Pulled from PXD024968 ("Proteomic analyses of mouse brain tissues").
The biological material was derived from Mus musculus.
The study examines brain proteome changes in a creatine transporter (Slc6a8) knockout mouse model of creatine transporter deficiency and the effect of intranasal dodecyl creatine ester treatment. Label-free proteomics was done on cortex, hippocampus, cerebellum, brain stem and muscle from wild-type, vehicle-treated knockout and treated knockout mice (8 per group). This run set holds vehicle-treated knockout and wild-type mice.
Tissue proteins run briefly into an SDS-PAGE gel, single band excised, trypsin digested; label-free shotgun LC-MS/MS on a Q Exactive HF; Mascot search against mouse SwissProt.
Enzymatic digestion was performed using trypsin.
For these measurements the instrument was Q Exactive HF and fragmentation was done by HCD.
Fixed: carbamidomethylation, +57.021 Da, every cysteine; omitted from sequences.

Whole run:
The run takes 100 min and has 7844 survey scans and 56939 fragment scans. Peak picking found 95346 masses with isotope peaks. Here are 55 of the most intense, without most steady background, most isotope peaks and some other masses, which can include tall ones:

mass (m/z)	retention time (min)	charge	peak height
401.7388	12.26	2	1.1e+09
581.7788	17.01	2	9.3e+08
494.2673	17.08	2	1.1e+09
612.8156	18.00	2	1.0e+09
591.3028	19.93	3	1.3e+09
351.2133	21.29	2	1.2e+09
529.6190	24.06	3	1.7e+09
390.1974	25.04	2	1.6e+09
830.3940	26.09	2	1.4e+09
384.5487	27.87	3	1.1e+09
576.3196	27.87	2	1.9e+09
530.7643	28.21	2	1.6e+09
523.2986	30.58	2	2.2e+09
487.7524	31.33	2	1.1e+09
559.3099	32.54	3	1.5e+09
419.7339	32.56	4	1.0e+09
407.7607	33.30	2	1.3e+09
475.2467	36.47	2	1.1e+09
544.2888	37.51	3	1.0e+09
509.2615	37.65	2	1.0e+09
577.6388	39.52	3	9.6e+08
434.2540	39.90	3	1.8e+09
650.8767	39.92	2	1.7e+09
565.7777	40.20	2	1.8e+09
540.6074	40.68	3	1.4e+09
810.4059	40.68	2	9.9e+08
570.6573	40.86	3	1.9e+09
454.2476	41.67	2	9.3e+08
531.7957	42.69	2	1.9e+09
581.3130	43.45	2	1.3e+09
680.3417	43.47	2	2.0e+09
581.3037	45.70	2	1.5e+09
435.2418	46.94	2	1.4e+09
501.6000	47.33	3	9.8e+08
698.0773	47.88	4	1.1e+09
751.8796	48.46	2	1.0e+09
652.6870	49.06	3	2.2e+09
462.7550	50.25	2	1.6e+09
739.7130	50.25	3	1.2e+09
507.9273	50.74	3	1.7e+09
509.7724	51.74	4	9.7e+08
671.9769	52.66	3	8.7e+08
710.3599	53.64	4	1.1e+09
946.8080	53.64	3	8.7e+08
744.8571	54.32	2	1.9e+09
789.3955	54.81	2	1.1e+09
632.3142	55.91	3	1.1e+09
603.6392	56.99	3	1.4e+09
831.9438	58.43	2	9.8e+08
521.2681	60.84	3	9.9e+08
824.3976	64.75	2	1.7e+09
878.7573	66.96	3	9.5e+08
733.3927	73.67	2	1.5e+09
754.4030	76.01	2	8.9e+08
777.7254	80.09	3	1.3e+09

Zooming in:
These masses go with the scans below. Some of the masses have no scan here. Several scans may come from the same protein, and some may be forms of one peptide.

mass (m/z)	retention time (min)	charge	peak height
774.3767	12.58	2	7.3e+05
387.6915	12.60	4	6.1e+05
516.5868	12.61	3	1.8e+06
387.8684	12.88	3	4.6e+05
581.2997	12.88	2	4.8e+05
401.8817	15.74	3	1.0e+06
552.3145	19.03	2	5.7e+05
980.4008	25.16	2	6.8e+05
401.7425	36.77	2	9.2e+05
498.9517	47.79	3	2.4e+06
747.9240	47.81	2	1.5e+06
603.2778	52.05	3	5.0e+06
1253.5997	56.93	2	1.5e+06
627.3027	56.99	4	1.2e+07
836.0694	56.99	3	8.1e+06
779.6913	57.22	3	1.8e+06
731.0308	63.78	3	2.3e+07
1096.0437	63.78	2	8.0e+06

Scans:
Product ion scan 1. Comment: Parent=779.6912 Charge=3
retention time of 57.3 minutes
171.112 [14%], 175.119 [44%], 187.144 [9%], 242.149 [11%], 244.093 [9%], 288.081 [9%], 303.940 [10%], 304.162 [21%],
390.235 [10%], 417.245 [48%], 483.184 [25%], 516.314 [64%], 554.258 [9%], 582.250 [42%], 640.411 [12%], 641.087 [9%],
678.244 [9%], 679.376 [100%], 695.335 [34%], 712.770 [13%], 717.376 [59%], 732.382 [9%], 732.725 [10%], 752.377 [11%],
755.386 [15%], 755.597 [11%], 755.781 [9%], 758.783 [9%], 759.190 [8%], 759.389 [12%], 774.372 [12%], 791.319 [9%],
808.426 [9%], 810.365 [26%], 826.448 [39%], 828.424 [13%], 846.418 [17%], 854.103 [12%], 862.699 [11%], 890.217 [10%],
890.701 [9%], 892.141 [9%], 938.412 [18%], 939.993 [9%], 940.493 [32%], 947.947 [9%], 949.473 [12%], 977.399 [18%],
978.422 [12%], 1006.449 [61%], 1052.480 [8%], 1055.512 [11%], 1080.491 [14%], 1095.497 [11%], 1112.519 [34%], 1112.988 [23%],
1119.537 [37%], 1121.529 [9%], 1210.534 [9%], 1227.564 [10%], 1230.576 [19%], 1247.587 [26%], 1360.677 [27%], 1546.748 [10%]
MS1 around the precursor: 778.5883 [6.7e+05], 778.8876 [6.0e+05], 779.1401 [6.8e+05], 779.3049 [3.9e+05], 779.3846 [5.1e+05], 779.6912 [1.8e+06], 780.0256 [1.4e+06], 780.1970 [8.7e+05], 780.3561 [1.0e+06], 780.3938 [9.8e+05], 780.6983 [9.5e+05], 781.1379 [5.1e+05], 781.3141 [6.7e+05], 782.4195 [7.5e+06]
Hits:
1) IGGSEEM(ox)AWLQICEPTEKDK: high
Peaks accounted for:
171.112 [14%] <b(2)>, 175.119 [44%] <?>, 187.144 [9%] <?>, 242.149 [11%] <?>, 244.093 [9%] <?>, 288.081 [9%] <?>, 303.940 [10%] <?>, 304.162 [21%] <?>,
390.235 [10%] <y(3)>, 417.245 [48%] <?>, 483.184 [25%] <?>, 516.314 [64%] <?>, 554.258 [9%] <?>, 582.250 [42%] <?>, 640.411 [12%] <?>, 641.087 [9%] <?>,
678.244 [9%] <?>, 679.376 [100%] <?>, 695.335 [34%] <?>, 712.770 [13%] <?>, 717.376 [59%] <y(6)>, 732.382 [9%] <?>, 732.725 [10%] <?>, 752.377 [11%] <?>,
755.386 [15%] <?>, 755.597 [11%] <?>, 755.781 [9%] <?>, 758.783 [9%] <?>, 759.190 [8%] <?>, 759.389 [12%] <?>, 774.372 [12%] <?>, 791.319 [9%] <b(8)>,
808.426 [9%] <?>, 810.365 [26%] <?>, 826.448 [39%] <?>, 828.424 [13%] <?>, 846.418 [17%] <y(7)>, 854.103 [12%] <?>, 862.699 [11%] <?>, 890.217 [10%] <?>,
890.701 [9%] <?>, 892.141 [9%] <?>, 938.412 [18%] <?>, 939.993 [9%] <?>, 940.493 [32%] <?>, 947.947 [9%] <?>, 949.473 [12%] <?>, 977.399 [18%] <b(9)>,
978.422 [12%] <?>, 1006.449 [61%] <y(8)>, 1052.480 [8%] <?>, 1055.512 [11%] <?>, 1080.491 [14%] <?>, 1095.497 [11%] <?>, 1112.519 [34%] <?>, 1112.988 [23%] <?>,
1119.537 [37%] <y(9)>, 1121.529 [9%] <?>, 1210.534 [9%] <?>, 1227.564 [10%] <?>, 1230.576 [19%] <y(10)-NH3>, 1247.587 [26%] <y(10)>, 1360.677 [27%] <y(11)>, 1546.748 [10%] <y(12)>

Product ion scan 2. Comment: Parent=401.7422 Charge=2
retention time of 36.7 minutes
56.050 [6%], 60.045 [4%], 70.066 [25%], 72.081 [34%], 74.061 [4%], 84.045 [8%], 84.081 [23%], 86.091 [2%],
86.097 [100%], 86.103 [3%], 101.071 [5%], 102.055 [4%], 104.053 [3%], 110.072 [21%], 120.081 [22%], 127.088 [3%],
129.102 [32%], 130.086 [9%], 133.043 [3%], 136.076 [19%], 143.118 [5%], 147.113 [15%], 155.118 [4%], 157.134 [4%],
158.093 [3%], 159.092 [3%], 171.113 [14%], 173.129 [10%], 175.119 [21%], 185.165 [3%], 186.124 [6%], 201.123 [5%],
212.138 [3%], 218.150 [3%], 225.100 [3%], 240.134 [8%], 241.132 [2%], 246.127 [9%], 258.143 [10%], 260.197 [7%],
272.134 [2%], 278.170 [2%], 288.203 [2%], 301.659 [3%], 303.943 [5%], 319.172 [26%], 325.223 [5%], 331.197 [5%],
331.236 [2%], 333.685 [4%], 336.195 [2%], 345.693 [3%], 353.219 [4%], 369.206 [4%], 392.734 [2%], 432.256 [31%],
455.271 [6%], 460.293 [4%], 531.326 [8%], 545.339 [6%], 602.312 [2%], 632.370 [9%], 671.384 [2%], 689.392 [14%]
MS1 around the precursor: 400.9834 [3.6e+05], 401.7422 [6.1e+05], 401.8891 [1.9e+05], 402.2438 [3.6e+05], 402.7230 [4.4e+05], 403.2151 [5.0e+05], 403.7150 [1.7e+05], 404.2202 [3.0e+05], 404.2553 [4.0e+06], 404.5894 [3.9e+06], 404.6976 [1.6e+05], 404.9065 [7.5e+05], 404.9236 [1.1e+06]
Hits:
1) LGSLERK: very high
Peaks accounted for:
56.050 [6%] <?>, 60.045 [4%] <imm(S)>, 70.066 [25%] <?>, 72.081 [34%] <?>, 74.061 [4%] <?>, 84.045 [8%] <imm(E-H2O)>, 84.081 [23%] <imm(K-NH3)>, 86.091 [2%] <?>,
86.097 [100%] <imm(L/I)>, 86.103 [3%] <?>, 101.071 [5%] <?>, 102.055 [4%] <imm(E)>, 104.053 [3%] <?>, 110.072 [21%] <?>, 120.081 [22%] <?>, 127.088 [3%] <?>,
129.102 [32%] <y(1)-H2O>, 130.086 [9%] <y(1)-NH3>, 133.043 [3%] <?>, 136.076 [19%] <?>, 143.118 [5%] <a(2)>, 147.113 [15%] <y(1)>, 155.118 [4%] <?>, 157.134 [4%] <?>,
158.093 [3%] <?>, 159.092 [3%] <?>, 171.113 [14%] <b(2)>, 173.129 [10%] <?>, 175.119 [21%] <?>, 185.165 [3%] <?>, 186.124 [6%] <?>, 201.123 [5%] <?>,
212.138 [3%] <?>, 218.150 [3%] <?>, 225.100 [3%] <?>, 240.134 [8%] <b(3)-H2O>, 241.132 [2%] <?>, 246.127 [9%] <?>, 258.143 [10%] <b(3)>, 260.197 [7%] <?>,
272.134 [2%] <?>, 278.170 [2%] <?>, 288.203 [2%] <?>, 301.659 [3%] <?>, 303.943 [5%] <?>, 319.172 [26%] <?>, 325.223 [5%] <?>, 331.197 [5%] <?>,
331.236 [2%] <?>, 333.685 [4%] <?>, 336.195 [2%] <y(6)-H2O++>, 345.693 [3%] <?>, 353.219 [4%] <b(4)-H2O>, 369.206 [4%] <?>, 392.734 [2%] <parent-H2O++>, 432.256 [31%] <y(3)>,
455.271 [6%] <?>, 460.293 [4%] <?>, 531.326 [8%] <?>, 545.339 [6%] <y(4)>, 602.312 [2%] <?>, 632.370 [9%] <y(5)>, 671.384 [2%] <y(6)-H2O>, 689.392 [14%] <y(6)>

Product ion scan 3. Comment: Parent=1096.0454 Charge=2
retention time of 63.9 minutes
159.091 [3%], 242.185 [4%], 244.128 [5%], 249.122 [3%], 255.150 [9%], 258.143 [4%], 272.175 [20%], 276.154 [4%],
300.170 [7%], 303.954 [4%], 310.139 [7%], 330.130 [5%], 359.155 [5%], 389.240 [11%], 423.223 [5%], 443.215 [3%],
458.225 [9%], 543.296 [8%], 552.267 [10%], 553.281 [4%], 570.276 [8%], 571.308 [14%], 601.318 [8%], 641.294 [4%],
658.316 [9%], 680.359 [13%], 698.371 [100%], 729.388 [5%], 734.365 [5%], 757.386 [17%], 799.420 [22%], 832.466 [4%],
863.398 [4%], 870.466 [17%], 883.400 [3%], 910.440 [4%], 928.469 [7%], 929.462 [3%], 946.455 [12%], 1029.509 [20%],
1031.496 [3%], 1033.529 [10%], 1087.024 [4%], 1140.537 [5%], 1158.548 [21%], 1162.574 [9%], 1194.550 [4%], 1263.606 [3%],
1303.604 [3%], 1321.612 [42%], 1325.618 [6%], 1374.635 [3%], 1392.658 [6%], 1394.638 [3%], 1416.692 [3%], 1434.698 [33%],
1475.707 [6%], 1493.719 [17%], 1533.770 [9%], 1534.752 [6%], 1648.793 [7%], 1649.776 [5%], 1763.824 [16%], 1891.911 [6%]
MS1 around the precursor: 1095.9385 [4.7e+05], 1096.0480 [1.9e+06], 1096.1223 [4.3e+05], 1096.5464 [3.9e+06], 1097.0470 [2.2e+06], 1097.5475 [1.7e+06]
Hits:
1) WLKDDVLYETETPPDLEK: very high
Peaks accounted for:
159.091 [3%] <imm(W)>, 242.185 [4%] <internal LK>, 244.128 [5%] <internal KD>, 249.122 [3%] <?>, 255.150 [9%] <?>, 258.143 [4%] <y(2)-H2O>, 272.175 [20%] <a(2)>, 276.154 [4%] <y(2)>,
300.170 [7%] <b(2)>, 303.954 [4%] <?>, 310.139 [7%] <internal PPD>, 330.130 [5%] <internal DDV>, 359.155 [5%] <internal KDD>, 389.240 [11%] <y(3)>, 423.223 [5%] <internal PPDL>, 443.215 [3%] <internal DDVL>,
458.225 [9%] <internal KDDV>, 543.296 [8%] <b(4)>, 552.267 [10%] <internal PPDLE>, 553.281 [4%] <?>, 570.276 [8%] <?>, 571.308 [14%] <?>, 601.318 [8%] <y(5)>, 641.294 [4%] <b(5)-NH3>,
658.316 [9%] <b(5)>, 680.359 [13%] <y(6)-H2O>, 698.371 [100%] <y(6)>, 729.388 [5%] <a(6)>, 734.365 [5%] <?>, 757.386 [17%] <b(6)>, 799.420 [22%] <y(7)>, 832.466 [4%] <?>,
863.398 [4%] <?>, 870.466 [17%] <b(7)>, 883.400 [3%] <?>, 910.440 [4%] <y(8)-H2O>, 928.469 [7%] <y(8)>, 929.462 [3%] <?>, 946.455 [12%] <y(16)++>, 1029.509 [20%] <y(9)>,
1031.496 [3%] <?>, 1033.529 [10%] <b(8)>, 1087.024 [4%] <parent-H2O++>, 1140.537 [5%] <y(10)-H2O>, 1158.548 [21%] <y(10)>, 1162.574 [9%] <b(9)>, 1194.550 [4%] <?>, 1263.606 [3%] <b(10)>,
1303.604 [3%] <y(11)-H2O>, 1321.612 [42%] <y(11)>, 1325.618 [6%] <?>, 1374.635 [3%] <b(11)-H2O>, 1392.658 [6%] <b(11)>, 1394.638 [3%] <?>, 1416.692 [3%] <y(12)-H2O>, 1434.698 [33%] <y(12)>,
1475.707 [6%] <b(12)-H2O>, 1493.719 [17%] <b(12)>, 1533.770 [9%] <y(13)>, 1534.752 [6%] <?>, 1648.793 [7%] <y(14)>, 1649.776 [5%] <?>, 1763.824 [16%] <y(15)>, 1891.911 [6%] <y(16)>

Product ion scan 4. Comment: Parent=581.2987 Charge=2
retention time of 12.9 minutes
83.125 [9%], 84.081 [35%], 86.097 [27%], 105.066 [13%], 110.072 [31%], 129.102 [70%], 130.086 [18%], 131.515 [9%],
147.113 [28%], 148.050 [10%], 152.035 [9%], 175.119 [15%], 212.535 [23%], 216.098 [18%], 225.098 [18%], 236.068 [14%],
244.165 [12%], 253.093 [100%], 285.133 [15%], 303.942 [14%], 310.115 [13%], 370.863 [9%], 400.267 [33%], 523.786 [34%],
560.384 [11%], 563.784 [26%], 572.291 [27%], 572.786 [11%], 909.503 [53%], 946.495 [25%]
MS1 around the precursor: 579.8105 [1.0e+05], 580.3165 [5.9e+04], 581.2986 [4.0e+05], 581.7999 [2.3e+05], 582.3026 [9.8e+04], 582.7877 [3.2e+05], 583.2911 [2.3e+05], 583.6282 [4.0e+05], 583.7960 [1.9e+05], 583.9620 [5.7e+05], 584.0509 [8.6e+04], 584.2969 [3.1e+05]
Hits:
1) DHGEYKATLK: very high
Peaks accounted for:
83.125 [9%] <?>, 84.081 [35%] <imm(K-NH3)>, 86.097 [27%] <imm(L/I)>, 105.066 [13%] <?>, 110.072 [31%] <imm(H)>, 129.102 [70%] <y(1)-H2O>, 130.086 [18%] <y(1)-NH3>, 131.515 [9%] <?>,
147.113 [28%] <y(1)>, 148.050 [10%] <?>, 152.035 [9%] <?>, 175.119 [15%] <?>, 212.535 [23%] <?>, 216.098 [18%] <?>, 225.098 [18%] <a(2)>, 236.068 [14%] <?>,
244.165 [12%] <?>, 253.093 [100%] <b(2)>, 285.133 [15%] <?>, 303.942 [14%] <?>, 310.115 [13%] <b(3)>, 370.863 [9%] <?>, 400.267 [33%] <?>, 523.786 [34%] <y(9)++>,
560.384 [11%] <?>, 563.784 [26%] <?>, 572.291 [27%] <parent-H2O++>, 572.786 [11%] <parent-NH3++>, 909.503 [53%] <y(8)>, 946.495 [25%] <?>

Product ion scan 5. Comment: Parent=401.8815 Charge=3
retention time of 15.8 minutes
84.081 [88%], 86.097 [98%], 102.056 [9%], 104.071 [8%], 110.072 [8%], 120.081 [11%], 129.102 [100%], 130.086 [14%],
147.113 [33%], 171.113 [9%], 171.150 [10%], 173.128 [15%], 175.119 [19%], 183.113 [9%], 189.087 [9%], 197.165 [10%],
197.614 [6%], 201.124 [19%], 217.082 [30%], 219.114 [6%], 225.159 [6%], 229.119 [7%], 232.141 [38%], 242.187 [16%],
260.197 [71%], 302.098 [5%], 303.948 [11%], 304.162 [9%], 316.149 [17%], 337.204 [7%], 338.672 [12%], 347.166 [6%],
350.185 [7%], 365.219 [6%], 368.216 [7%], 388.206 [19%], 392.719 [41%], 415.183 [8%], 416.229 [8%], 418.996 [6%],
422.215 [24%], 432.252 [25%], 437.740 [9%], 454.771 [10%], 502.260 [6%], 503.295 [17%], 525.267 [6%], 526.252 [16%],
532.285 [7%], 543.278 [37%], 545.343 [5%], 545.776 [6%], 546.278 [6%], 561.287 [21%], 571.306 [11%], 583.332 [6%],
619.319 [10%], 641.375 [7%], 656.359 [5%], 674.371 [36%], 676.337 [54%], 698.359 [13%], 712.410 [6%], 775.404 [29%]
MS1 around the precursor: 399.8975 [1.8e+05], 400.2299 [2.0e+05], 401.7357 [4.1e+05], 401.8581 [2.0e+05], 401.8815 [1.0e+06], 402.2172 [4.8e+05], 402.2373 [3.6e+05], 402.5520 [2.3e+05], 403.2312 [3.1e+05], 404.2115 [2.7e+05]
Hits:
1) LSEVVGSGKDGR: very high
Peaks accounted for:
84.081 [88%] <imm(K-NH3)>, 86.097 [98%] <imm(L/I)>, 102.056 [9%] <imm(E)>, 104.071 [8%] <?>, 110.072 [8%] <?>, 120.081 [11%] <?>, 129.102 [100%] <?>, 130.086 [14%] <?>,
147.113 [33%] <?>, 171.113 [9%] <?>, 171.150 [10%] <?>, 173.128 [15%] <a(2)>, 175.119 [19%] <y(1)>, 183.113 [9%] <b(2)-H2O>, 189.087 [9%] <?>, 197.165 [10%] <?>,
197.614 [6%] <?>, 201.124 [19%] <b(2)>, 217.082 [30%] <?>, 219.114 [6%] <?>, 225.159 [6%] <?>, 229.119 [7%] <?>, 232.141 [38%] <y(2)>, 242.187 [16%] <?>,
260.197 [71%] <?>, 302.098 [5%] <?>, 303.948 [11%] <?>, 304.162 [9%] <?>, 316.149 [17%] <internal SEV>, 337.204 [7%] <?>, 338.672 [12%] <y(7)++>, 347.166 [6%] <y(3)>,
350.185 [7%] <?>, 365.219 [6%] <?>, 368.216 [7%] <?>, 388.206 [19%] <y(8)++>, 392.719 [41%] <?>, 415.183 [8%] <?>, 416.229 [8%] <?>, 418.996 [6%] <?>,
422.215 [24%] <?>, 432.252 [25%] <?>, 437.740 [9%] <y(9)++>, 454.771 [10%] <?>, 502.260 [6%] <y(10)++>, 503.295 [17%] <?>, 525.267 [6%] <?>, 526.252 [16%] <?>,
532.285 [7%] <y(5)>, 543.278 [37%] <?>, 545.343 [5%] <?>, 545.776 [6%] <y(11)++>, 546.278 [6%] <y(11)++ iso1>, 561.287 [21%] <?>, 571.306 [11%] <?>, 583.332 [6%] <?>,
619.319 [10%] <y(6)>, 641.375 [7%] <?>, 656.359 [5%] <?>, 674.371 [36%] <?>, 676.337 [54%] <y(7)>, 698.359 [13%] <?>, 712.410 [6%] <?>, 775.404 [29%] <y(8)>
Looks chimeric with: KLEGDLK/2 at m/z 401.74, with y(1) 147.113, b(2) 242.187, y(2) 260.197, b(5) 543.278, y(5) 561.287, b(6) 656.359, y(6) 674.371

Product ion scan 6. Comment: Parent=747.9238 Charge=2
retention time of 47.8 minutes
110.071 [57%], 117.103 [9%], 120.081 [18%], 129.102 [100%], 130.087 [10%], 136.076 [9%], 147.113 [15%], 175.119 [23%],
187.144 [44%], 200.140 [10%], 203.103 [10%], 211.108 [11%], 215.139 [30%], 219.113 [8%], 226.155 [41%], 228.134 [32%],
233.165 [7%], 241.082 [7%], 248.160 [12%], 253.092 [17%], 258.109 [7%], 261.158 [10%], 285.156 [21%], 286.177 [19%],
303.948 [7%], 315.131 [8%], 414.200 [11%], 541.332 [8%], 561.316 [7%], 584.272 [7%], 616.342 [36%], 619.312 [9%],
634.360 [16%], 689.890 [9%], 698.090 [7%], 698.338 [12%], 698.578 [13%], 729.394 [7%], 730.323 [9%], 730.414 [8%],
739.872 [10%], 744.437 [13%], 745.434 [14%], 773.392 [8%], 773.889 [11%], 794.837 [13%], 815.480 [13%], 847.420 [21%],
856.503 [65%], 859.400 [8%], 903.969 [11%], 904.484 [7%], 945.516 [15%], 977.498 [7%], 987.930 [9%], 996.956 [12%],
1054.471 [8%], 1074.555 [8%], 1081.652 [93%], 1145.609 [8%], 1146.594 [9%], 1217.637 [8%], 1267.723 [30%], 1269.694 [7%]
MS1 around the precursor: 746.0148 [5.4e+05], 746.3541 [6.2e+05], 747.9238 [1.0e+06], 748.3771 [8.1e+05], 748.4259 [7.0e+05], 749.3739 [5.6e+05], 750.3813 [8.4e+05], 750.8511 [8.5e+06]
Hits:
1) VQGEPKPVVSWLR: very high
Peaks accounted for:
110.071 [57%] <?>, 117.103 [9%] <?>, 120.081 [18%] <?>, 129.102 [100%] <?>, 130.087 [10%] <?>, 136.076 [9%] <?>, 147.113 [15%] <?>, 175.119 [23%] <y(1)>,
187.144 [44%] <?>, 200.140 [10%] <a(2)>, 203.103 [10%] <?>, 211.108 [11%] <b(2)-NH3>, 215.139 [30%] <?>, 219.113 [8%] <?>, 226.155 [41%] <?>, 228.134 [32%] <b(2)>,
233.165 [7%] <?>, 241.082 [7%] <?>, 248.160 [12%] <?>, 253.092 [17%] <?>, 258.109 [7%] <?>, 261.158 [10%] <?>, 285.156 [21%] <b(3)>, 286.177 [19%] <internal VVS>,
303.948 [7%] <?>, 315.131 [8%] <internal QGE>, 414.200 [11%] <b(4)>, 541.332 [8%] <y(9)++>, 561.316 [7%] <y(4)>, 584.272 [7%] <?>, 616.342 [36%] <?>, 619.312 [9%] <?>,
634.360 [16%] <y(11)++>, 689.890 [9%] <?>, 698.090 [7%] <?>, 698.338 [12%] <?>, 698.578 [13%] <?>, 729.394 [7%] <?>, 730.323 [9%] <?>, 730.414 [8%] <?>,
739.872 [10%] <?>, 744.437 [13%] <?>, 745.434 [14%] <?>, 773.392 [8%] <?>, 773.889 [11%] <?>, 794.837 [13%] <?>, 815.480 [13%] <?>, 847.420 [21%] <?>,
856.503 [65%] <y(7)>, 859.400 [8%] <?>, 903.969 [11%] <?>, 904.484 [7%] <?>, 945.516 [15%] <?>, 977.498 [7%] <?>, 987.930 [9%] <?>, 996.956 [12%] <?>,
1054.471 [8%] <?>, 1074.555 [8%] <?>, 1081.652 [93%] <y(9)>, 1145.609 [8%] <?>, 1146.594 [9%] <?>, 1217.637 [8%] <?>, 1267.723 [30%] <y(11)>, 1269.694 [7%] <?>

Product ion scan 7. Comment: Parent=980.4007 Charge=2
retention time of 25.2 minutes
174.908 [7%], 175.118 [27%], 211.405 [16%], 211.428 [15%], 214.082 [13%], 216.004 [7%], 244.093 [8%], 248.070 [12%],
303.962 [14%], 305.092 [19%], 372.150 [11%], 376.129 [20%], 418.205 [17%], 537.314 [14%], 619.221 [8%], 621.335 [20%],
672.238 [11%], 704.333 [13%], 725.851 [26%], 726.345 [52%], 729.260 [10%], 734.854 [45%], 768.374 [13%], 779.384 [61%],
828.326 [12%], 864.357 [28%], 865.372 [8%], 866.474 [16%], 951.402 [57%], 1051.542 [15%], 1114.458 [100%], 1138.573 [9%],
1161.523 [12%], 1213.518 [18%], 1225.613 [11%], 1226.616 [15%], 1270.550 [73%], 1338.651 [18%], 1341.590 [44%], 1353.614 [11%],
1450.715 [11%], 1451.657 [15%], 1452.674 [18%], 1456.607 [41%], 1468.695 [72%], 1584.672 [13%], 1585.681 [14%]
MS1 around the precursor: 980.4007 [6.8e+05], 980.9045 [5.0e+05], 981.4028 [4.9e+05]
Hits:
1) SCGAQDAGVYSCSAQNER: very high
Peaks accounted for:
174.908 [7%] <?>, 175.118 [27%] <y(1)>, 211.405 [16%] <?>, 211.428 [15%] <?>, 214.082 [13%] <?>, 216.004 [7%] <?>, 244.093 [8%] <internal QD>, 248.070 [12%] <b(2)>,
303.962 [14%] <?>, 305.092 [19%] <b(3)>, 372.150 [11%] <internal QNE>, 376.129 [20%] <b(4)>, 418.205 [17%] <y(3)>, 537.314 [14%] <?>, 619.221 [8%] <b(6)>, 621.335 [20%] <?>,
672.238 [11%] <b(7)-H2O>, 704.333 [13%] <y(6)>, 725.851 [26%] <?>, 726.345 [52%] <?>, 729.260 [10%] <b(8)-H2O>, 734.854 [45%] <?>, 768.374 [13%] <?>, 779.384 [61%] <?>,
828.326 [12%] <b(9)-H2O>, 864.357 [28%] <y(7)>, 865.372 [8%] <?>, 866.474 [16%] <?>, 951.402 [57%] <y(8)>, 1051.542 [15%] <?>, 1114.458 [100%] <y(9)>, 1138.573 [9%] <?>,
1161.523 [12%] <?>, 1213.518 [18%] <y(10)>, 1225.613 [11%] <?>, 1226.616 [15%] <?>, 1270.550 [73%] <y(11)>, 1338.651 [18%] <?>, 1341.590 [44%] <y(12)>, 1353.614 [11%] <?>,
1450.715 [11%] <?>, 1451.657 [15%] <?>, 1452.674 [18%] <?>, 1456.607 [41%] <y(13)>, 1468.695 [72%] <?>, 1584.672 [13%] <y(14)>, 1585.681 [14%] <y(14) iso1>

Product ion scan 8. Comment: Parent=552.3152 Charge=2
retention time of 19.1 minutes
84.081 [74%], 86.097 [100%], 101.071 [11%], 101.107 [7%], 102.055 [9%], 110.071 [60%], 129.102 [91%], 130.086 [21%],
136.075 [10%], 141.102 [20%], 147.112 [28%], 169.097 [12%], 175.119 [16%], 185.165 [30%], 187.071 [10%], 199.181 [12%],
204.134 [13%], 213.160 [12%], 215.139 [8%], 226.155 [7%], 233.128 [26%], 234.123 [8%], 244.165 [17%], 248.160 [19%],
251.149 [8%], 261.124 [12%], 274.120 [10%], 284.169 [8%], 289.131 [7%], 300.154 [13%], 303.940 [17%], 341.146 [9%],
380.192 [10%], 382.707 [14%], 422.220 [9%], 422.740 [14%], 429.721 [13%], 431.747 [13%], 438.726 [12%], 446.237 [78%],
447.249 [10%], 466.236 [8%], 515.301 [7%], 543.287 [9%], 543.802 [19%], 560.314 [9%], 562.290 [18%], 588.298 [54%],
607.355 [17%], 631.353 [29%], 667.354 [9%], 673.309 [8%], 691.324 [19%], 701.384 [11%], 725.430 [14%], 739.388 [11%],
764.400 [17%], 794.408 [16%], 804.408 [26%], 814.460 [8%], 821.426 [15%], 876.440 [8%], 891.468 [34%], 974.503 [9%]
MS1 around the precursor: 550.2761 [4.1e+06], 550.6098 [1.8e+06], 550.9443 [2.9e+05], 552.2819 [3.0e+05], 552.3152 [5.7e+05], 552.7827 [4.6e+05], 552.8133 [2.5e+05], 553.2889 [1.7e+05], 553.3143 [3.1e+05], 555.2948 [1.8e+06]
Hits:
1) IVPYAAEGKR: very high
Peaks accounted for:
84.081 [74%] <imm(K-NH3)>, 86.097 [100%] <imm(L/I)>, 101.071 [11%] <?>, 101.107 [7%] <imm(K)>, 102.055 [9%] <imm(E)>, 110.071 [60%] <?>, 129.102 [91%] <?>, 130.086 [21%] <?>,
136.075 [10%] <imm(Y)>, 141.102 [20%] <?>, 147.112 [28%] <?>, 169.097 [12%] <?>, 175.119 [16%] <y(1)>, 185.165 [30%] <a(2)>, 187.071 [10%] <?>, 199.181 [12%] <?>,
204.134 [13%] <?>, 213.160 [12%] <b(2)>, 215.139 [8%] <?>, 226.155 [7%] <?>, 233.128 [26%] <?>, 234.123 [8%] <?>, 244.165 [17%] <?>, 248.160 [19%] <?>,
251.149 [8%] <?>, 261.124 [12%] <?>, 274.120 [10%] <?>, 284.169 [8%] <?>, 289.131 [7%] <?>, 300.154 [13%] <?>, 303.940 [17%] <?>, 341.146 [9%] <?>,
380.192 [10%] <?>, 382.707 [14%] <?>, 422.220 [9%] <?>, 422.740 [14%] <?>, 429.721 [13%] <?>, 431.747 [13%] <?>, 438.726 [12%] <?>, 446.237 [78%] <y(8)++>,
447.249 [10%] <?>, 466.236 [8%] <?>, 515.301 [7%] <?>, 543.287 [9%] <y(5)-NH3>, 543.802 [19%] <parent-NH3++>, 560.314 [9%] <y(5)>, 562.290 [18%] <?>, 588.298 [54%] <?>,
607.355 [17%] <?>, 631.353 [29%] <y(6)>, 667.354 [9%] <?>, 673.309 [8%] <?>, 691.324 [19%] <?>, 701.384 [11%] <?>, 725.430 [14%] <?>, 739.388 [11%] <?>,
764.400 [17%] <?>, 794.408 [16%] <y(7)>, 804.408 [26%] <?>, 814.460 [8%] <?>, 821.426 [15%] <?>, 876.440 [8%] <?>, 891.468 [34%] <y(8)>, 974.503 [9%] <?>

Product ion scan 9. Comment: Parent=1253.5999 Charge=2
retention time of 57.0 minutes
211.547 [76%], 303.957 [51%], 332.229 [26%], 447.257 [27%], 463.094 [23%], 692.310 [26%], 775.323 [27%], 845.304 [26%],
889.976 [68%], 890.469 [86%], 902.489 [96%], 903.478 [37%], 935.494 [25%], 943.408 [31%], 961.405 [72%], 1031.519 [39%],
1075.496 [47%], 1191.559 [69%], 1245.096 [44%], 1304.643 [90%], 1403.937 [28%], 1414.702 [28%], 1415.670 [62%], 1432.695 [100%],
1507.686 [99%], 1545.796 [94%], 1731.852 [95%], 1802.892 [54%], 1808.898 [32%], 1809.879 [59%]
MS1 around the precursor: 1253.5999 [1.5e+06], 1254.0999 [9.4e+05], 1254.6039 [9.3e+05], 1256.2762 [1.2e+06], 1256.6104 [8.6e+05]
Hits:
1) IGGSEEMAWLQICEPTEKDKGK: high
Peaks accounted for:
211.547 [76%] <?>, 303.957 [51%] <?>, 332.229 [26%] <y(3)>, 447.257 [27%] <y(4)>, 463.094 [23%] <?>, 692.310 [26%] <?>, 775.323 [27%] <b(8)>, 845.304 [26%] <?>,
889.976 [68%] <?>, 890.469 [86%] <?>, 902.489 [96%] <y(8)>, 903.478 [37%] <?>, 935.494 [25%] <?>, 943.408 [31%] <b(9)-H2O>, 961.405 [72%] <b(9)>, 1031.519 [39%] <y(9)>,
1075.496 [47%] <?>, 1191.559 [69%] <y(10)>, 1245.096 [44%] <parent-NH3++>, 1304.643 [90%] <y(11)>, 1403.937 [28%] <?>, 1414.702 [28%] <y(12)-H2O>, 1415.670 [62%] <y(12)-NH3>, 1432.695 [100%] <y(12)>,
1507.686 [99%] <?>, 1545.796 [94%] <y(13)>, 1731.852 [95%] <y(14)>, 1802.892 [54%] <y(15)>, 1808.898 [32%] <?>, 1809.879 [59%] <?>

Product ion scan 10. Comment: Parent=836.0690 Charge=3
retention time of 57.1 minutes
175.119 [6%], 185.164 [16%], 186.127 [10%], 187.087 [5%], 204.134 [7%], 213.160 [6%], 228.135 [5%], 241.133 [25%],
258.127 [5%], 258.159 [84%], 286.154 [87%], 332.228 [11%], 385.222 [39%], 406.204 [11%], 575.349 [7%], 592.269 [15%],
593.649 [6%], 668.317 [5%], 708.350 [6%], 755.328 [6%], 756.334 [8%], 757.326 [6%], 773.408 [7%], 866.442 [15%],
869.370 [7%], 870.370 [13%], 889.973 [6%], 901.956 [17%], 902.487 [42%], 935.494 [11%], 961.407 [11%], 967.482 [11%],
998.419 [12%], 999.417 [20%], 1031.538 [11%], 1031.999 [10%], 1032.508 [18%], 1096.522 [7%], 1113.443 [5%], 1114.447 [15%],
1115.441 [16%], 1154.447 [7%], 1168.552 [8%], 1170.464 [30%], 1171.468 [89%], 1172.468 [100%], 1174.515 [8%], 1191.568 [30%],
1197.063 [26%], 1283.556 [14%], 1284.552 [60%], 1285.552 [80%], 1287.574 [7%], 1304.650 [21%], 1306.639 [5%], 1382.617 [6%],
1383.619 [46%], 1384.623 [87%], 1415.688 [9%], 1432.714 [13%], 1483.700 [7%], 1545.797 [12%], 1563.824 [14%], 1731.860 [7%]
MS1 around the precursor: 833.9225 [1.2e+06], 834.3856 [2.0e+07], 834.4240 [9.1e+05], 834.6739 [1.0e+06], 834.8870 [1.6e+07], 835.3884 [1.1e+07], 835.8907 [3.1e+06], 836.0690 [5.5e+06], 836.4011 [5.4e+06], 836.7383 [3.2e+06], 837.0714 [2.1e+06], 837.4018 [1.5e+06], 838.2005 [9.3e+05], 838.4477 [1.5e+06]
Same neutral mass as scan 9, in a different charge state and at about the same time. Shared peaks include scan 9's y(3), y(8), y(9), y(10), y(11), y(12), y(13) and y(14).
Hits:
1) IGGSEEMAWLQICEPTEKDKGK: very high
Peaks accounted for:
175.119 [6%] <?>, 185.164 [16%] <?>, 186.127 [10%] <?>, 187.087 [5%] <?>, 204.134 [7%] <y(2)>, 213.160 [6%] <?>, 228.135 [5%] <b(3)>, 241.133 [25%] <?>,
258.127 [5%] <?>, 258.159 [84%] <?>, 286.154 [87%] <?>, 332.228 [11%] <y(3)>, 385.222 [39%] <?>, 406.204 [11%] <?>, 575.349 [7%] <y(5)>, 592.269 [15%] <?>,
593.649 [6%] <?>, 668.317 [5%] <?>, 708.350 [6%] <y(12)-NH3++>, 755.328 [6%] <?>, 756.334 [8%] <?>, 757.326 [6%] <b(8)-H2O>, 773.408 [7%] <y(13)++>, 866.442 [15%] <y(14)++>,
869.370 [7%] <?>, 870.370 [13%] <?>, 889.973 [6%] <?>, 901.956 [17%] <y(15)++>, 902.487 [42%] <y(8)>, 935.494 [11%] <?>, 961.407 [11%] <b(9)>, 967.482 [11%] <y(16)++>,
998.419 [12%] <?>, 999.417 [20%] <?>, 1031.538 [11%] <y(9)>, 1031.999 [10%] <y(17)++>, 1032.508 [18%] <y(17)++ iso1>, 1096.522 [7%] <y(18)++>, 1113.443 [5%] <?>, 1114.447 [15%] <?>,
1115.441 [16%] <?>, 1154.447 [7%] <?>, 1168.552 [8%] <y(20)++>, 1170.464 [30%] <?>, 1171.468 [89%] <?>, 1172.468 [100%] <?>, 1174.515 [8%] <?>, 1191.568 [30%] <y(10)>,
1197.063 [26%] <y(21)++>, 1283.556 [14%] <?>, 1284.552 [60%] <?>, 1285.552 [80%] <?>, 1287.574 [7%] <?>, 1304.650 [21%] <y(11)>, 1306.639 [5%] <?>, 1382.617 [6%] <?>,
1383.619 [46%] <?>, 1384.623 [87%] <?>, 1415.688 [9%] <y(12)-NH3>, 1432.714 [13%] <y(12)>, 1483.700 [7%] <?>, 1545.797 [12%] <y(13)>, 1563.824 [14%] <?>, 1731.860 [7%] <y(14)>

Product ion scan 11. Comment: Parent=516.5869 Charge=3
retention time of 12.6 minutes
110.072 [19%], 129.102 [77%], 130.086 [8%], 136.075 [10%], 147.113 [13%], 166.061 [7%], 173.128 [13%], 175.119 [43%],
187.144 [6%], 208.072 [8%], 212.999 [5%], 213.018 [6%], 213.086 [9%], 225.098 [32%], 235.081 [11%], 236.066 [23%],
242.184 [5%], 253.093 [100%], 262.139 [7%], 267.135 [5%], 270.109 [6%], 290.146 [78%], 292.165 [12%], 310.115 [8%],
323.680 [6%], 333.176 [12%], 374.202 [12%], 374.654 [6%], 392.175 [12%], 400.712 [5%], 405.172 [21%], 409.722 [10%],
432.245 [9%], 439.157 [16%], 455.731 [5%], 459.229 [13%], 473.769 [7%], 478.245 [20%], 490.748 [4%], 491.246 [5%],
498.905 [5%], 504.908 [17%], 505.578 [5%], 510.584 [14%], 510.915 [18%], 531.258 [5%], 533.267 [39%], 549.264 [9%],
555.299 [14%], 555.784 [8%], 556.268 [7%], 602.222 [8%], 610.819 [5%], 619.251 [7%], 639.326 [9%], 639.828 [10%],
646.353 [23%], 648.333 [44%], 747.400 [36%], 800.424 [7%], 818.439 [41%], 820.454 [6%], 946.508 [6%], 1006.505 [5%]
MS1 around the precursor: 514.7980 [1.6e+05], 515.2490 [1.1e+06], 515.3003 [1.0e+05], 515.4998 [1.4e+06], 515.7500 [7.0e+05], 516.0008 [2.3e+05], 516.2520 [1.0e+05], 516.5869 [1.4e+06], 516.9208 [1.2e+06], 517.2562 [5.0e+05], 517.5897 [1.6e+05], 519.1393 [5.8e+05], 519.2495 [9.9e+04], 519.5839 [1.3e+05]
Compared with scan 4, this peptide measures about 386.16 Da heavier. Shared peaks include scan 4's b(2) and b(3). Shifted by that mass: that scan's y(1) to 533.267 (y(4) here).
Hits:
1) DHGEYKATLKDDR: very high
Peaks accounted for:
110.072 [19%] <imm(H)>, 129.102 [77%] <?>, 130.086 [8%] <?>, 136.075 [10%] <imm(Y)>, 147.113 [13%] <?>, 166.061 [7%] <?>, 173.128 [13%] <?>, 175.119 [43%] <y(1)>,
187.144 [6%] <?>, 208.072 [8%] <?>, 212.999 [5%] <?>, 213.018 [6%] <?>, 213.086 [9%] <?>, 225.098 [32%] <a(2)>, 235.081 [11%] <b(2)-H2O>, 236.066 [23%] <?>,
242.184 [5%] <internal LK>, 253.093 [100%] <b(2)>, 262.139 [7%] <?>, 267.135 [5%] <y(4)++>, 270.109 [6%] <?>, 290.146 [78%] <y(2)>, 292.165 [12%] <internal YK>, 310.115 [8%] <b(3)>,
323.680 [6%] <y(5)++>, 333.176 [12%] <?>, 374.202 [12%] <y(6)++>, 374.654 [6%] <?>, 392.175 [12%] <b(7)-H2O++>, 400.712 [5%] <y(7)-H2O++>, 405.172 [21%] <y(3)>, 409.722 [10%] <y(7)++>,
432.245 [9%] <?>, 439.157 [16%] <b(4)>, 455.731 [5%] <?>, 459.229 [13%] <?>, 473.769 [7%] <y(8)++>, 478.245 [20%] <y(12)+++>, 490.748 [4%] <?>, 491.246 [5%] <?>,
498.905 [5%] <?>, 504.908 [17%] <?>, 505.578 [5%] <?>, 510.584 [14%] <parent-H2O+++>, 510.915 [18%] <parent-NH3+++>, 531.258 [5%] <?>, 533.267 [39%] <y(4)>, 549.264 [9%] <?>,
555.299 [14%] <y(9)++>, 555.784 [8%] <?>, 556.268 [7%] <?>, 602.222 [8%] <b(5)>, 610.819 [5%] <y(10)-H2O++>, 619.251 [7%] <?>, 639.326 [9%] <y(11)-H2O++>, 639.828 [10%] <y(11)-H2O++ iso1>,
646.353 [23%] <y(5)>, 648.333 [44%] <y(11)++>, 747.400 [36%] <y(6)>, 800.424 [7%] <y(7)-H2O>, 818.439 [41%] <y(7)>, 820.454 [6%] <?>, 946.508 [6%] <?>, 1006.505 [5%] <?>

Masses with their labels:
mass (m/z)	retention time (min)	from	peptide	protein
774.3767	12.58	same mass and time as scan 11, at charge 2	DHGEYKATLKDDR	Myom2
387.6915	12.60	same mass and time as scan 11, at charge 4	DHGEYKATLKDDR	Myom2
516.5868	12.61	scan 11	DHGEYKATLKDDR	Myom2
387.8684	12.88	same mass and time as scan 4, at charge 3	DHGEYKATLK	Myom2
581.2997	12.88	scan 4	DHGEYKATLK	Myom2
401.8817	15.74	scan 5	LSEVVGSGKDGR	Dbt
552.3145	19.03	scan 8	IVPYAAEGKR	Speg
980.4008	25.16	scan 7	SCGAQDAGVYSCSAQNER	Speg
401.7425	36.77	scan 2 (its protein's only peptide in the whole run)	LGSLERK	Adgrb2 (rests on one peptide)
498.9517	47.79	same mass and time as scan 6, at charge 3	VQGEPKPVVSWLR	Speg
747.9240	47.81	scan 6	VQGEPKPVVSWLR	Speg
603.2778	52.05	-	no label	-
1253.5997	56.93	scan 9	IGGSEEMAWLQICEPTEKDKGK	Myom2
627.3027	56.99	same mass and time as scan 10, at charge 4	IGGSEEMAWLQICEPTEKDKGK	Myom2
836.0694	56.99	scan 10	IGGSEEMAWLQICEPTEKDKGK	Myom2
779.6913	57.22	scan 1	IGGSEEM(ox)AWLQICEPTEKDK	Myom2
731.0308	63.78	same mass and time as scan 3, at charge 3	WLKDDVLYETETPPDLEK	Myom2
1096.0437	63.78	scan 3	WLKDDVLYETETPPDLEK	Myom2

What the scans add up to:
- Scans 1, 3, 4, 9, 10 and 11: 5 peptides of Myomesin 2 (Myom2, Q14BI5). These scans cover residues 1163-1180, 1194-1206 and 1279-1300 of its 1463 residues.
- Scans 6, 7 and 8: 3 peptides of Striated muscle-specific serine/threonine-protein kinase (Speg, Q62407). These scans cover residues 99-116, 897-909 and 2991-3000 of its 3262 residues.